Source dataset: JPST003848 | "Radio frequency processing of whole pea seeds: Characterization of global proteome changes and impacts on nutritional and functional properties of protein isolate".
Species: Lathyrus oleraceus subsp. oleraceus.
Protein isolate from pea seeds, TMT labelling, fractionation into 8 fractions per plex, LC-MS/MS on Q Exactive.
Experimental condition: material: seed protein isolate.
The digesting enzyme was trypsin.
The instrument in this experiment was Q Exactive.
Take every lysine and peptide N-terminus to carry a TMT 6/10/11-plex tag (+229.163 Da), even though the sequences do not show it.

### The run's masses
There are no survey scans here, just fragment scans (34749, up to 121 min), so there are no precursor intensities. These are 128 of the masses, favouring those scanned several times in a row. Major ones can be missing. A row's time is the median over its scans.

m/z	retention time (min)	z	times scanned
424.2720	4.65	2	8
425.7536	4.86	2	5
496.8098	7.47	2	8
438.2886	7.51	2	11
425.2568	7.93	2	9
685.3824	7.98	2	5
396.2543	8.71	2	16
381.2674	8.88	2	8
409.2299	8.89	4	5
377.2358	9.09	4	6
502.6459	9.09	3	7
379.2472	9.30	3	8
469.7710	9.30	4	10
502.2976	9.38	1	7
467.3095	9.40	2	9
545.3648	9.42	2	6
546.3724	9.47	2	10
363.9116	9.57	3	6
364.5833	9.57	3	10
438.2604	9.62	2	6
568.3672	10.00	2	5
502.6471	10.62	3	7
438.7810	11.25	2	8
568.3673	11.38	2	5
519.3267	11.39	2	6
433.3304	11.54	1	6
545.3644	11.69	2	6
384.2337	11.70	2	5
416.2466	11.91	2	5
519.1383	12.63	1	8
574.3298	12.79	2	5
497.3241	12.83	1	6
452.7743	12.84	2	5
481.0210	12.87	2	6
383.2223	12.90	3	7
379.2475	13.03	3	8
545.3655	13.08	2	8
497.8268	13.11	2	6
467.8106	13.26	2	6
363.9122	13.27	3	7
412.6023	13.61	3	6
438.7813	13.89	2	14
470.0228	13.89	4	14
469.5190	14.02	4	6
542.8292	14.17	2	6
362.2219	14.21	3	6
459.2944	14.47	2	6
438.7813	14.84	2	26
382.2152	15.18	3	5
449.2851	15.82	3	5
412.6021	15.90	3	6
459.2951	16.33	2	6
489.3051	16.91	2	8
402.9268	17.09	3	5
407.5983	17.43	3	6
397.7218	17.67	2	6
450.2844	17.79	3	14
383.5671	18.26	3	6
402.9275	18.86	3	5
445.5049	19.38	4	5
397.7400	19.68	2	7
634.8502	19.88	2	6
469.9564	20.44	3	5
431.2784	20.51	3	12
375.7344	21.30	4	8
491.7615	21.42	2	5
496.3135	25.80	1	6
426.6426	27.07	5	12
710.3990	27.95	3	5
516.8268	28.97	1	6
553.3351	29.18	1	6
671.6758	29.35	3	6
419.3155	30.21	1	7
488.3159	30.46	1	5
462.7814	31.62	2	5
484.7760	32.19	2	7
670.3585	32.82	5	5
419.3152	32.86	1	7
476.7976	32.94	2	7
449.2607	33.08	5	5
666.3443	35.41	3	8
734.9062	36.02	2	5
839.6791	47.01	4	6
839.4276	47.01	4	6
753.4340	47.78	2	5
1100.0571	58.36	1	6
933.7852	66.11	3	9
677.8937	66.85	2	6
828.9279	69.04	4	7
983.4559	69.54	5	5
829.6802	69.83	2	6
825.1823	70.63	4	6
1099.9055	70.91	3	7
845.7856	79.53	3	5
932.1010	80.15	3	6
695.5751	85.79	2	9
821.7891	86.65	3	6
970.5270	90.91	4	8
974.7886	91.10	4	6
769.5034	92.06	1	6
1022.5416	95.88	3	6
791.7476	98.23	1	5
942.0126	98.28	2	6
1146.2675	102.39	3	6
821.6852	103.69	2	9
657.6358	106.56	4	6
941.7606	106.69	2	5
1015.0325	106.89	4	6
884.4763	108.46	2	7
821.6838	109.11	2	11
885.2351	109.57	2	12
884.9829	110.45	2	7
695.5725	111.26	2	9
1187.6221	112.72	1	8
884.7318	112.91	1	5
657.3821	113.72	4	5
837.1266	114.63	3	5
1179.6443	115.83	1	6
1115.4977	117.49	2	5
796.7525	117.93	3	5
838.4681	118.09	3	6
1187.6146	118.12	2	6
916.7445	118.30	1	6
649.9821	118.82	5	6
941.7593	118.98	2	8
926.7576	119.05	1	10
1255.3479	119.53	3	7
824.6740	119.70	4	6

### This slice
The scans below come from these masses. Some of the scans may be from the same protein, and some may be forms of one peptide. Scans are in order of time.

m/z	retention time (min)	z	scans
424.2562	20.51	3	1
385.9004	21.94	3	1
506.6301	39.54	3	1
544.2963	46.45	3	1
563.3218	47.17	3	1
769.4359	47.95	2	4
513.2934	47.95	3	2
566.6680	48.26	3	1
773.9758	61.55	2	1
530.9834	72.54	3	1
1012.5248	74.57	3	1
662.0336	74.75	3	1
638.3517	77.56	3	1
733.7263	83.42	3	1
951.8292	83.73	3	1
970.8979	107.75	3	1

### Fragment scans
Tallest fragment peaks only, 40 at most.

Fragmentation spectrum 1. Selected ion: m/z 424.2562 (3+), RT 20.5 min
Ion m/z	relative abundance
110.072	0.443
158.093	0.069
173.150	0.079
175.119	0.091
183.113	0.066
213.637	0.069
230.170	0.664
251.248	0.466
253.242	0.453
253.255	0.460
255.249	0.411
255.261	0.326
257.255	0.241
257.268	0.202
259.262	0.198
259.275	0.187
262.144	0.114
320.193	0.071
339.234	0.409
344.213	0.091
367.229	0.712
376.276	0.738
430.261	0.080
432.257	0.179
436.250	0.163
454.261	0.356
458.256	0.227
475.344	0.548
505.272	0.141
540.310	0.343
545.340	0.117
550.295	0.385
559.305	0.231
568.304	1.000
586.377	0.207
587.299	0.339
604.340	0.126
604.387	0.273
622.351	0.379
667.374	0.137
Peak annotations:
m/z 376.276: y1
m/z 475.344: y2
m/z 604.387: y3
m/z 367.229: b1
m/z 454.261: b2
m/z 568.304: b3
m/z 667.374: b4
m/z 586.377: y3-H2O
m/z 436.250: b2-H2O
m/z 550.295: b3-H2O
m/z 339.234: a1
m/z 540.310: a3
m/z 110.072: H immonium
m/z 230.170: whole tag
Assignment: HSNVEVK - 0.99
Source protein: AB hydrolase-1 domain-containing protein (KIW84_057505, A0A9D4X193)

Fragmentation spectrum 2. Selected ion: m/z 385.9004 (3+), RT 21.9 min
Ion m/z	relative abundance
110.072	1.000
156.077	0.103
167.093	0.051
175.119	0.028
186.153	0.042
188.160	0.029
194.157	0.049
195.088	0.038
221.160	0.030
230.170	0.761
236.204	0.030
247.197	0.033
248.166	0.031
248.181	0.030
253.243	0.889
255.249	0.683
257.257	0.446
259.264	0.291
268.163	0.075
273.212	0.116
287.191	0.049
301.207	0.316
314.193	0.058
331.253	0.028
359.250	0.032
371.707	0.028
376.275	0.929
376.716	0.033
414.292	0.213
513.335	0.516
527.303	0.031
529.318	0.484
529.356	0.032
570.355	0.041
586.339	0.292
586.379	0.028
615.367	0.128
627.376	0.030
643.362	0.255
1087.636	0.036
Peak annotations:
m/z 376.275: y1
m/z 513.335: y2
m/z 570.355: y3
m/z 627.376: y4
m/z 314.193: y4²⁺
m/z 371.707: y5²⁺
m/z 301.207: b1
m/z 414.292: b2
m/z 529.318: b3
m/z 586.339: b4
m/z 643.362: b5
m/z 359.250: y1-NH3
m/z 273.212: a1
m/z 615.367: a5
m/z 167.093: int(GH-CO)
m/z 195.088: int(GH)
m/z 110.072: H immonium
m/z 230.170: whole tag
Assignment: ALDGGHK - 0.99
Source protein: E1 ubiquitin-activating enzyme (KIW84_021777, A0A9D4YDA1)

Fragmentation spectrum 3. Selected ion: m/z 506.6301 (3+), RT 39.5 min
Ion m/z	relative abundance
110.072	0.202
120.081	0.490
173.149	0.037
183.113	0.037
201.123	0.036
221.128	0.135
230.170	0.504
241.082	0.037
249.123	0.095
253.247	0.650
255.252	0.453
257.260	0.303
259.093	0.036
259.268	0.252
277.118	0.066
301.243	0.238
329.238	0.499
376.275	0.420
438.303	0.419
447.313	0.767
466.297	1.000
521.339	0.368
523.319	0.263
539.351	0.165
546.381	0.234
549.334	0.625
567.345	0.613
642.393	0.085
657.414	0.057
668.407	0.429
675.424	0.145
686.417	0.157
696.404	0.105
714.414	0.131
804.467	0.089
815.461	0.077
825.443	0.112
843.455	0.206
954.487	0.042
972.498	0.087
Peak annotations:
m/z 376.275: y1
m/z 447.313: y2
m/z 546.381: y3
m/z 675.424: y4
m/z 804.467: y5
m/z 329.238: b1
m/z 466.297: b2
m/z 567.345: b3
m/z 714.414: b4
m/z 843.455: b5
m/z 972.498: b6
m/z 657.414: y4-H2O
m/z 549.334: b3-H2O
m/z 696.404: b4-H2O
m/z 825.443: b5-H2O
m/z 954.487: b6-H2O
m/z 301.243: a1
m/z 438.303: a2
m/z 539.351: a3
m/z 686.417: a4
m/z 815.461: a5
m/z 221.128: int(TF-CO)
m/z 241.082: int(EE-H2O)
m/z 249.123: int(TF)
m/z 259.093: int(EE)
m/z 277.118: int(FE)
m/z 110.072: H immonium
m/z 120.081: F immonium
m/z 230.170: whole tag
Assignment: VHTFEEVAK - 0.99
Source protein: Cytochrome b5 isoform E (KIW84_052304, A0A9D4WMB3)

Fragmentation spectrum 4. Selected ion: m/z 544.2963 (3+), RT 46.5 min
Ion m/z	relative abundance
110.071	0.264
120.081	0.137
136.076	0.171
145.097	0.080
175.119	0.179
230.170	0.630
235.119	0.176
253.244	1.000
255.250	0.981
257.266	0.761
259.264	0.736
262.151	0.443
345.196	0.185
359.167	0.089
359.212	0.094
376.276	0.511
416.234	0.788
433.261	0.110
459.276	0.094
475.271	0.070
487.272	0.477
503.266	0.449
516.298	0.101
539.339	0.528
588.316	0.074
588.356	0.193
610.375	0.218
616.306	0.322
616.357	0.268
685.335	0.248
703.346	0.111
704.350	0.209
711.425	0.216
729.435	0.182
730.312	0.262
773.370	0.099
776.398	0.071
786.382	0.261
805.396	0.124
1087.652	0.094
Peak annotations:
m/z 175.119: y1
m/z 359.212: b1
m/z 487.272: b2
m/z 616.306: b3
m/z 786.382: b5-H2O
m/z 459.276: a2
m/z 588.316: a3
m/z 230.170: whole tag
Assignment: EQETSNLPATRR - 0.50; else anything else - 0.50
Source protein: Ubiquitin-like protease family profile domain-containing protein (KIW84_015346, A0A9D5BQI0), if the peptide is right

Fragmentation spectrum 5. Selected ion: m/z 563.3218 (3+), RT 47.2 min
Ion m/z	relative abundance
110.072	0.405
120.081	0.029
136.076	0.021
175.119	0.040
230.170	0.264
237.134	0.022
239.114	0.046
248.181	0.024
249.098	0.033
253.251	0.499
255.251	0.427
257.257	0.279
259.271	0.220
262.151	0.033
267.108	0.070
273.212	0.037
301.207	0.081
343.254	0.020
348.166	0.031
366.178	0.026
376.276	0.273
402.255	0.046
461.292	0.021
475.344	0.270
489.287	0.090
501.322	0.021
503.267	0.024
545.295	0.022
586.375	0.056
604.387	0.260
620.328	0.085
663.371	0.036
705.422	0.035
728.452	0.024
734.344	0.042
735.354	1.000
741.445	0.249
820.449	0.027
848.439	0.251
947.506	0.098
Peak annotations:
m/z 376.276: y1
m/z 475.344: y2
m/z 604.387: y3
m/z 741.445: y4
m/z 301.207: b1
m/z 402.255: b2
m/z 489.287: b3
m/z 620.328: b4
m/z 735.354: b5
m/z 848.439: b6
m/z 947.506: b7
m/z 586.375: y3-H2O
m/z 273.212: a1
m/z 461.292: a3
m/z 820.449: a6
m/z 237.134: int(VH)
m/z 239.114: int(HE-CO)
m/z 249.098: int(HE-H2O)
m/z 267.108: int(HE)
m/z 348.166: int(VHE-H2O)
m/z 366.178: int(VHE)
m/z 110.072: H immonium
m/z 230.170: whole tag
Assignment: ATSMDLVHEVK - 0.99
Source protein: AB hydrolase-1 domain-containing protein (KIW84_057505, A0A9D4X193)

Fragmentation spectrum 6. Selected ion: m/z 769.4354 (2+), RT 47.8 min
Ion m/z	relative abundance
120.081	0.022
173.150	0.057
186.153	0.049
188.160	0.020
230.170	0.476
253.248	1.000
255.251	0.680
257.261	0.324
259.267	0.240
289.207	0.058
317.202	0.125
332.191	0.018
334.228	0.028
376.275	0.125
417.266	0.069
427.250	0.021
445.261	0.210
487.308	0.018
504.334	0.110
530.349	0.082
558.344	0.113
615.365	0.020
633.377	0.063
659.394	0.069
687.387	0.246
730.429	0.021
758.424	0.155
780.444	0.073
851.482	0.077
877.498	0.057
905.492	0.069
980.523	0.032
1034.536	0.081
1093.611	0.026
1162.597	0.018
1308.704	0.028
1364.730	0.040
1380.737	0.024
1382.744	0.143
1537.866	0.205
Peak annotations:
m/z 376.275: y1
m/z 504.334: y2
m/z 633.377: y3
m/z 780.444: y4
m/z 851.482: y5
m/z 980.523: y6
m/z 1093.611: y7
m/z 317.202: b1
m/z 445.261: b2
m/z 558.344: b3
m/z 687.387: b4
m/z 758.424: b5
m/z 905.492: b6
m/z 1034.536: b7
m/z 1162.597: b8
m/z 487.308: y2-NH3
m/z 615.365: y3-H2O
m/z 427.250: b2-H2O
m/z 289.207: a1
m/z 417.266: a2
m/z 530.349: a3
m/z 659.394: a4
m/z 730.429: a5
m/z 877.498: a6
m/z 1537.866: prec
m/z 120.081: F immonium
m/z 230.170: whole tag
Assignment: SQLEAFEQK - 0.99
Source protein: Endoplasmic reticulum transmembrane protein (KIW84_075447, A0A9D4VVB5)

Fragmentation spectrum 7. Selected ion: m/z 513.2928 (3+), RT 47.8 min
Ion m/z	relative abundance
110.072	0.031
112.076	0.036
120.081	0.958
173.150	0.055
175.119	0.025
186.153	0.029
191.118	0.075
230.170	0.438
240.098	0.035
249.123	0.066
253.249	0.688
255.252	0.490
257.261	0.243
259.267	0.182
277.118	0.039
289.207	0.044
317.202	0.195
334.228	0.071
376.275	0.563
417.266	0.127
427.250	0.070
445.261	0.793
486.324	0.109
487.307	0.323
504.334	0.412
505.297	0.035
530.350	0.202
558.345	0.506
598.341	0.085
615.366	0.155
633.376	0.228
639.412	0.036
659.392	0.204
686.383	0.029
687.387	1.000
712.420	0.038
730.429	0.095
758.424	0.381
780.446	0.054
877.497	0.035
The same neutral mass as scan 6, in a different charge state and at about the same time. Shared peaks include scan 6's b2, b3, b4, b5, y1, y2, y3 and y4.
Peak annotations:
m/z 376.275: y1
m/z 504.334: y2
m/z 633.376: y3
m/z 780.446: y4
m/z 317.202: b1
m/z 445.261: b2
m/z 558.345: b3
m/z 687.387: b4
m/z 758.424: b5
m/z 486.324: y2-H2O
m/z 487.307: y2-NH3
m/z 615.366: y3-H2O
m/z 427.250: b2-H2O
m/z 289.207: a1
m/z 417.266: a2
m/z 530.350: a3
m/z 659.392: a4
m/z 730.429: a5
m/z 249.123: int(FE-CO)
m/z 277.118: int(FE)
m/z 120.081: F immonium
m/z 230.170: whole tag
Assignment: SQLEAFEQK - 0.99
Source protein: Endoplasmic reticulum transmembrane protein (KIW84_075447, A0A9D4VVB5)

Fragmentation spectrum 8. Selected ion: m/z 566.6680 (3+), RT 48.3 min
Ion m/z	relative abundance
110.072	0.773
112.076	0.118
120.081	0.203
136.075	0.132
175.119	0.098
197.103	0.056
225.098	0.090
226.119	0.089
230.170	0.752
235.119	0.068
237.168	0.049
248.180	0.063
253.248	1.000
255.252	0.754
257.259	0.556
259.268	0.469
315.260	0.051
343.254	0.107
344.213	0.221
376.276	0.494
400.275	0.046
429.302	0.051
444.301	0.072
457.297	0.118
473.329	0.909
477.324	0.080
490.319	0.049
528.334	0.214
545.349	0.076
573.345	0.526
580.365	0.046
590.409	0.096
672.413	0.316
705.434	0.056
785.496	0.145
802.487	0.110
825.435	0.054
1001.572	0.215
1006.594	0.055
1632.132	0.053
Peak annotations:
m/z 376.276: y1
m/z 473.329: y2
m/z 237.168: y2²⁺
m/z 343.254: b1
m/z 444.301: b2
m/z 573.345: b3
m/z 672.413: b4
m/z 785.496: b5
m/z 1001.572: b7
m/z 315.260: a1
m/z 545.349: a3
m/z 110.072: H immonium
m/z 230.170: whole tag
Assignment: LTEVLTDSHPK - 0.99
Source protein: TOG domain-containing protein (KIW84_030259, A0A9D5AZ25)

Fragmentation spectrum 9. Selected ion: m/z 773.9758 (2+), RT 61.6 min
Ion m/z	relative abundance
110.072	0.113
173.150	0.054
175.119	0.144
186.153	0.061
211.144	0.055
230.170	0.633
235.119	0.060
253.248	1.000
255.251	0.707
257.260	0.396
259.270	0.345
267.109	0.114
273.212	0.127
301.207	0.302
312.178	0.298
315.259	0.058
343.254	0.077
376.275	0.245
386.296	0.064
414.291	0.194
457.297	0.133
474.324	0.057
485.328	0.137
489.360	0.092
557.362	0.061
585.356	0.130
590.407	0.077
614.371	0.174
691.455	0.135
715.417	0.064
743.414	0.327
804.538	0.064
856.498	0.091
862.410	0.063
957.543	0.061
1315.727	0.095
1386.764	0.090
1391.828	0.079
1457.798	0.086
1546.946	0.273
Peak annotations:
m/z 376.275: y1
m/z 489.360: y2
m/z 590.407: y3
m/z 691.455: y4
m/z 804.538: y5
m/z 301.207: b1
m/z 414.291: b2
m/z 485.328: b3
m/z 614.371: b4
m/z 743.414: b5
m/z 856.498: b6
m/z 957.543: b7
m/z 273.212: a1
m/z 386.296: a2
m/z 715.417: a5
m/z 1546.946: prec
m/z 230.170: whole tag
Assignment: ALAEEITTLK - 0.99
Source protein: Endoplasmic reticulum transmembrane protein (KIW84_075447, A0A9D4VVB5)

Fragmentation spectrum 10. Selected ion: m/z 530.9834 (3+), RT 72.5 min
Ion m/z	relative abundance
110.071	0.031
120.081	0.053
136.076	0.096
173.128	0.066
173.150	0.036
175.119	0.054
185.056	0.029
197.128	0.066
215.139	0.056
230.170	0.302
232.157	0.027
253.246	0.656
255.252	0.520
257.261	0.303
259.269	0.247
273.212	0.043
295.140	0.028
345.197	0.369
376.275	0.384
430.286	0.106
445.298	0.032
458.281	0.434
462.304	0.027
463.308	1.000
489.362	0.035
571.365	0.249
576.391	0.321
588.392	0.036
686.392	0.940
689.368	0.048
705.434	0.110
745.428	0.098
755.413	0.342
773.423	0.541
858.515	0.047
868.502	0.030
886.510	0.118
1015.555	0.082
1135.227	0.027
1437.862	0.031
Peak annotations:
m/z 376.275: y1
m/z 463.308: y2
m/z 232.157: y2²⁺
m/z 576.391: y3
m/z 705.434: y4
m/z 345.197: b1
m/z 458.281: b2
m/z 571.365: b3
m/z 686.392: b4
m/z 773.423: b5
m/z 886.510: b6
m/z 1015.555: b7
m/z 445.298: y2-H2O
m/z 755.413: b5-H2O
m/z 868.502: b6-H2O
m/z 430.286: a2
m/z 745.428: a5
m/z 858.515: a6
m/z 230.170: whole tag
Assignment: DLLDSLEISK - 0.99
Source protein: AB hydrolase-1 domain-containing protein (KIW84_057505, A0A9D4X193)

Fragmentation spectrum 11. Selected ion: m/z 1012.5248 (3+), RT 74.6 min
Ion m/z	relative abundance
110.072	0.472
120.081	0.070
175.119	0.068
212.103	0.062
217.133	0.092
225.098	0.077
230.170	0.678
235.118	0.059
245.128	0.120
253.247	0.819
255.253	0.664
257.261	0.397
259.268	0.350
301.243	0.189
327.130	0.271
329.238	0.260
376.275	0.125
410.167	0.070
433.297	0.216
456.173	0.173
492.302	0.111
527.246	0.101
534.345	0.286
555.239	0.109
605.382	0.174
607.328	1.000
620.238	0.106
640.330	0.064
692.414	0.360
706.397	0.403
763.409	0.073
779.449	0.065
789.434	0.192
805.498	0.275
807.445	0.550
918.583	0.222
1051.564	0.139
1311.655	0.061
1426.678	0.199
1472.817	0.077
Peak annotations:
m/z 376.275: y1
m/z 433.297: y2
m/z 534.345: y3
m/z 605.382: y4
m/z 692.414: y5
m/z 805.498: y6
m/z 918.583: y7
m/z 1472.817: y13
m/z 329.238: b1
m/z 492.302: b2
m/z 607.328: b3
m/z 706.397: b4
m/z 807.445: b5
m/z 1051.564: b7
m/z 1311.655: b9
m/z 1426.678: b10
m/z 789.434: b5-H2O
m/z 301.243: a1
m/z 779.449: a5
m/z 212.103: int(PGG)
m/z 217.133: int(PF-CO)
m/z 235.118: int(HP)
m/z 245.128: int(PF)
m/z 327.130: int(PGGD)
m/z 456.173: int(PGGDE)
m/z 555.239: int(PGGDEV)
m/z 620.238: int(PFMED)
m/z 110.072: H immonium
m/z 120.081: F immonium
m/z 230.170: whole tag
Assignment: VYDVTPFMEDHPGGDEVLLSATGK - 0.99
Source protein: Cytochrome b5 isoform E (KIW84_052304, A0A9D4WMB3)

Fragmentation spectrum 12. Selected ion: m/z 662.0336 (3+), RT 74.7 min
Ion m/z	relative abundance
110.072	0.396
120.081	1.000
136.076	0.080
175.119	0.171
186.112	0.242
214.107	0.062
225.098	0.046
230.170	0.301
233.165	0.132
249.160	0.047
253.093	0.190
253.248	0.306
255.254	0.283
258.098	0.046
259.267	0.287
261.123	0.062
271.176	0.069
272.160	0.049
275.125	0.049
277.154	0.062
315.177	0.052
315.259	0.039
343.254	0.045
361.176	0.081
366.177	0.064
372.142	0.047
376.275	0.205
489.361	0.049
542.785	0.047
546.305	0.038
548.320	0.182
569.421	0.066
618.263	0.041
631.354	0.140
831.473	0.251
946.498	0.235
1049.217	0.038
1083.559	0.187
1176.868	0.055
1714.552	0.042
Peak annotations: nothing assigned
Assignment: no peptide assigned

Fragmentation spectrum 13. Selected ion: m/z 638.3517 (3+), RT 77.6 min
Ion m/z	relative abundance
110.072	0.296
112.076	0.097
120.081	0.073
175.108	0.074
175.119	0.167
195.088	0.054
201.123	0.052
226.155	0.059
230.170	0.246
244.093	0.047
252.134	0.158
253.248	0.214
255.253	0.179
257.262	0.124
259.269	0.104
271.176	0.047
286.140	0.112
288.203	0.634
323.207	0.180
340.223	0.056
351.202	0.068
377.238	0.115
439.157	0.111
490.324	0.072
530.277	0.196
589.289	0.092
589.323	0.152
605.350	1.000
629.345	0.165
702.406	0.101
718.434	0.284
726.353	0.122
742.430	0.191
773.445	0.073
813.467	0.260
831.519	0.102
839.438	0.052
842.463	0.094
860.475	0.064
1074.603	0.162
Peak annotations:
m/z 175.119: y1
m/z 288.203: y2
m/z 589.289: y5
m/z 726.353: y6
m/z 839.438: y7
m/z 377.238: b1
m/z 490.324: b2
m/z 605.350: b3
m/z 718.434: b4
m/z 831.519: b5
m/z 1074.603: b7
m/z 271.176: y2-NH3
m/z 195.088: int(HG)
m/z 244.093: int(QD)
m/z 439.157: int(HGED)
m/z 110.072: H immonium
m/z 120.081: F immonium
m/z 230.170: whole tag
Assignment: FLDILQDLHGEDIR - 0.99
Source protein: phosphoenolpyruvate carboxylase (KIW84_057628, A0A9D4X3N5)

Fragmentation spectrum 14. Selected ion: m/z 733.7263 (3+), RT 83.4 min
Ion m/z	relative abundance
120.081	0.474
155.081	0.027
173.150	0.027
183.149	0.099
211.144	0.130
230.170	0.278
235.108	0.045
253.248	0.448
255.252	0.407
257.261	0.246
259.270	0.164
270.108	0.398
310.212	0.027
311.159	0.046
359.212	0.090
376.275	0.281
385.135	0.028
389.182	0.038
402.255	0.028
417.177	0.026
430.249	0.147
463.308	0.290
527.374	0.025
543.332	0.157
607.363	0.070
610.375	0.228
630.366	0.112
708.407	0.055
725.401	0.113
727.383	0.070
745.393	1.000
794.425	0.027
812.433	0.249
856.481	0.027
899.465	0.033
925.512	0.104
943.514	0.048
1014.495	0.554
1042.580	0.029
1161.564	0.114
Peak annotations:
m/z 376.275: y1
m/z 463.308: y2
m/z 610.375: y3
m/z 725.401: y4
m/z 812.433: y5
m/z 925.512: y6
m/z 359.212: b1
m/z 430.249: b2
m/z 543.332: b3
m/z 630.366: b4
m/z 745.393: b5
m/z 899.465: b7
m/z 1014.495: b8
m/z 1161.564: b9
m/z 794.425: y5-H2O
m/z 727.383: b5-H2O
m/z 402.255: a2
m/z 155.081: int(PG)
m/z 235.108: int(FS)
m/z 270.108: int(DPG)
m/z 385.135: int(DPGD)
m/z 417.177: int(PGDF)
m/z 120.081: F immonium
m/z 230.170: whole tag
Assignment: EALSDPGDFLLSDFSK - 0.99
Source protein: a variant or close relative of E1 ubiquitin-activating enzyme (KIW84_021777, A0A9D4YDA1)

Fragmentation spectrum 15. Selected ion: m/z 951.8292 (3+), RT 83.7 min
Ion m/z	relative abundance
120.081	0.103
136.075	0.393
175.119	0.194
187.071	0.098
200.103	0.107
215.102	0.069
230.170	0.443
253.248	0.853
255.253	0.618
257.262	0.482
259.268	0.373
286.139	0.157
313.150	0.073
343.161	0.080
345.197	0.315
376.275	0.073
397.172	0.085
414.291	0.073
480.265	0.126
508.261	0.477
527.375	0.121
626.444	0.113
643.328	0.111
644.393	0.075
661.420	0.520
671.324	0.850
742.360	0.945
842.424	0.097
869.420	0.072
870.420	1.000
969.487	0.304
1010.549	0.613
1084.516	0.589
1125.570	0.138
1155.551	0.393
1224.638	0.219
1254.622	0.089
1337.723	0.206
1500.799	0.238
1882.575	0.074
Peak annotations:
m/z 175.119: y1
m/z 661.420: y3
m/z 1010.549: y6
m/z 1125.570: y7
m/z 1224.638: y8
m/z 1337.723: y9
m/z 1500.799: y10
m/z 345.197: b1
m/z 508.261: b2
m/z 671.324: b3
m/z 742.360: b4
m/z 870.420: b5
m/z 969.487: b6
m/z 1084.516: b7
m/z 1155.551: b8
m/z 1254.622: b9
m/z 644.393: y3-NH3
m/z 480.265: a2
m/z 643.328: a3
m/z 842.424: a5
m/z 187.071: int(DA)
m/z 200.103: int(AQ)
m/z 215.102: int(VD)
m/z 286.139: int(VDA)
m/z 343.161: int(QVD)
m/z 136.075: Y immonium
m/z 230.170: whole tag
Assignment: DYYAQVDAVVYLVDAYDKER - 0.99
Source protein: small monomeric GTPase (KIW84_030634, A0A9D4XNF1)

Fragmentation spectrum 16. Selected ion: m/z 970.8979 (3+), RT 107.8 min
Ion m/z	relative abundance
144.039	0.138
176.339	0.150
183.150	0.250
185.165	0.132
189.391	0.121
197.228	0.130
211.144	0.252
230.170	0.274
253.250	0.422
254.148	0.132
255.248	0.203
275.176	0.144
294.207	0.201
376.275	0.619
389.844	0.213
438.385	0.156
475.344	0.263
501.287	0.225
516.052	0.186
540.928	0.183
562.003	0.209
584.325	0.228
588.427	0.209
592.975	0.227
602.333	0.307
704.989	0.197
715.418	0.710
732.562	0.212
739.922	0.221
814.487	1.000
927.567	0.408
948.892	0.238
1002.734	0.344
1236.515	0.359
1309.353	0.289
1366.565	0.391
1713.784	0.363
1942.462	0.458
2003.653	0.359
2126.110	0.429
Peak annotations:
m/z 376.275: y1
m/z 475.344: y2
m/z 588.427: y3
m/z 501.287: b3
m/z 602.333: b4
m/z 715.418: b5
m/z 814.487: b6
m/z 927.567: b7
m/z 584.325: b4-H2O
m/z 230.170: whole tag
Assignment: AAETIVLVIDEEGVDPLISELVK - 0.90
Source protein: TOG domain-containing protein (KIW84_030259, A0A9D5AZ25)

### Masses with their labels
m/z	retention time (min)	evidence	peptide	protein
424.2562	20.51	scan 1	HSNVEVK	AB hydrolase-1 domain-containing protein (A0A9D4X193)
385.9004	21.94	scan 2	ALDGGHK	E1 ubiquitin-activating enzyme (A0A9D4YDA1)
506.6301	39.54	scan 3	VHTFEEVAK	Cytochrome b5 isoform E (A0A9D4WMB3)
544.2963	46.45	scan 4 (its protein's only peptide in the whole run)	EQETSNLPATRR (only a guess)	Ubiquitin-like protease family profile domain-containing protein (A0A9D5BQI0), if the peptide is right (rests on one peptide)
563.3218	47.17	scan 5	ATSMDLVHEVK	AB hydrolase-1 domain-containing protein (A0A9D4X193)
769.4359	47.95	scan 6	SQLEAFEQK	Endoplasmic reticulum transmembrane protein (A0A9D4VVB5)
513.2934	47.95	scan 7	SQLEAFEQK	Endoplasmic reticulum transmembrane protein (A0A9D4VVB5)
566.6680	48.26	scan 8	LTEVLTDSHPK	TOG domain-containing protein (A0A9D5AZ25)
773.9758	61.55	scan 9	ALAEEITTLK	Endoplasmic reticulum transmembrane protein (A0A9D4VVB5)
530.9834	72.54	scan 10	DLLDSLEISK	AB hydrolase-1 domain-containing protein (A0A9D4X193)
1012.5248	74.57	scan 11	VYDVTPFMEDHPGGDEVLLSATGK	Cytochrome b5 isoform E (A0A9D4WMB3)
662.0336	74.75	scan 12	unknown	-
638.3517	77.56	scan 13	FLDILQDLHGEDIR	phosphoenolpyruvate carboxylase (A0A9D4X3N5)
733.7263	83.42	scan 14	EALSDPGDFLLSDFSK	a variant or close relative of E1 ubiquitin-activating enzyme (A0A9D4YDA1)
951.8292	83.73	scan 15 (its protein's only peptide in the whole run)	DYYAQVDAVVYLVDAYDKER	small monomeric GTPase (A0A9D4XNF1) (rests on one peptide)
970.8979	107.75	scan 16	AAETIVLVIDEEGVDPLISELVK	TOG domain-containing protein (A0A9D5AZ25)

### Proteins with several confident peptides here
- Scans 1, 5 and 10: 3 peptides of AB hydrolase-1 domain-containing protein (KIW84_057505, A0A9D4X193). These scans cover residues 6-12 and 75-95 of its 313 residues.
- Scans 2 and 14: 2 peptides of E1 ubiquitin-activating enzyme (KIW84_021777, A0A9D4YDA1) or of its close relatives.
- Scans 3 and 11: 2 peptides of Cytochrome b5 isoform E (KIW84_052304, A0A9D4WMB3). These scans cover residues 7-15 and 30-53 of its 133 residues.
- Scans 6, 7 and 9: 2 peptides of Endoplasmic reticulum transmembrane protein (KIW84_075447, A0A9D4VVB5). These scans cover residues 144-153 and 203-211 of its 213 residues.
- Scans 8 and 16: 2 peptides of TOG domain-containing protein (KIW84_030259, A0A9D5AZ25). These scans cover residues 1506-1516 and 2099-2121 of its 2631 residues.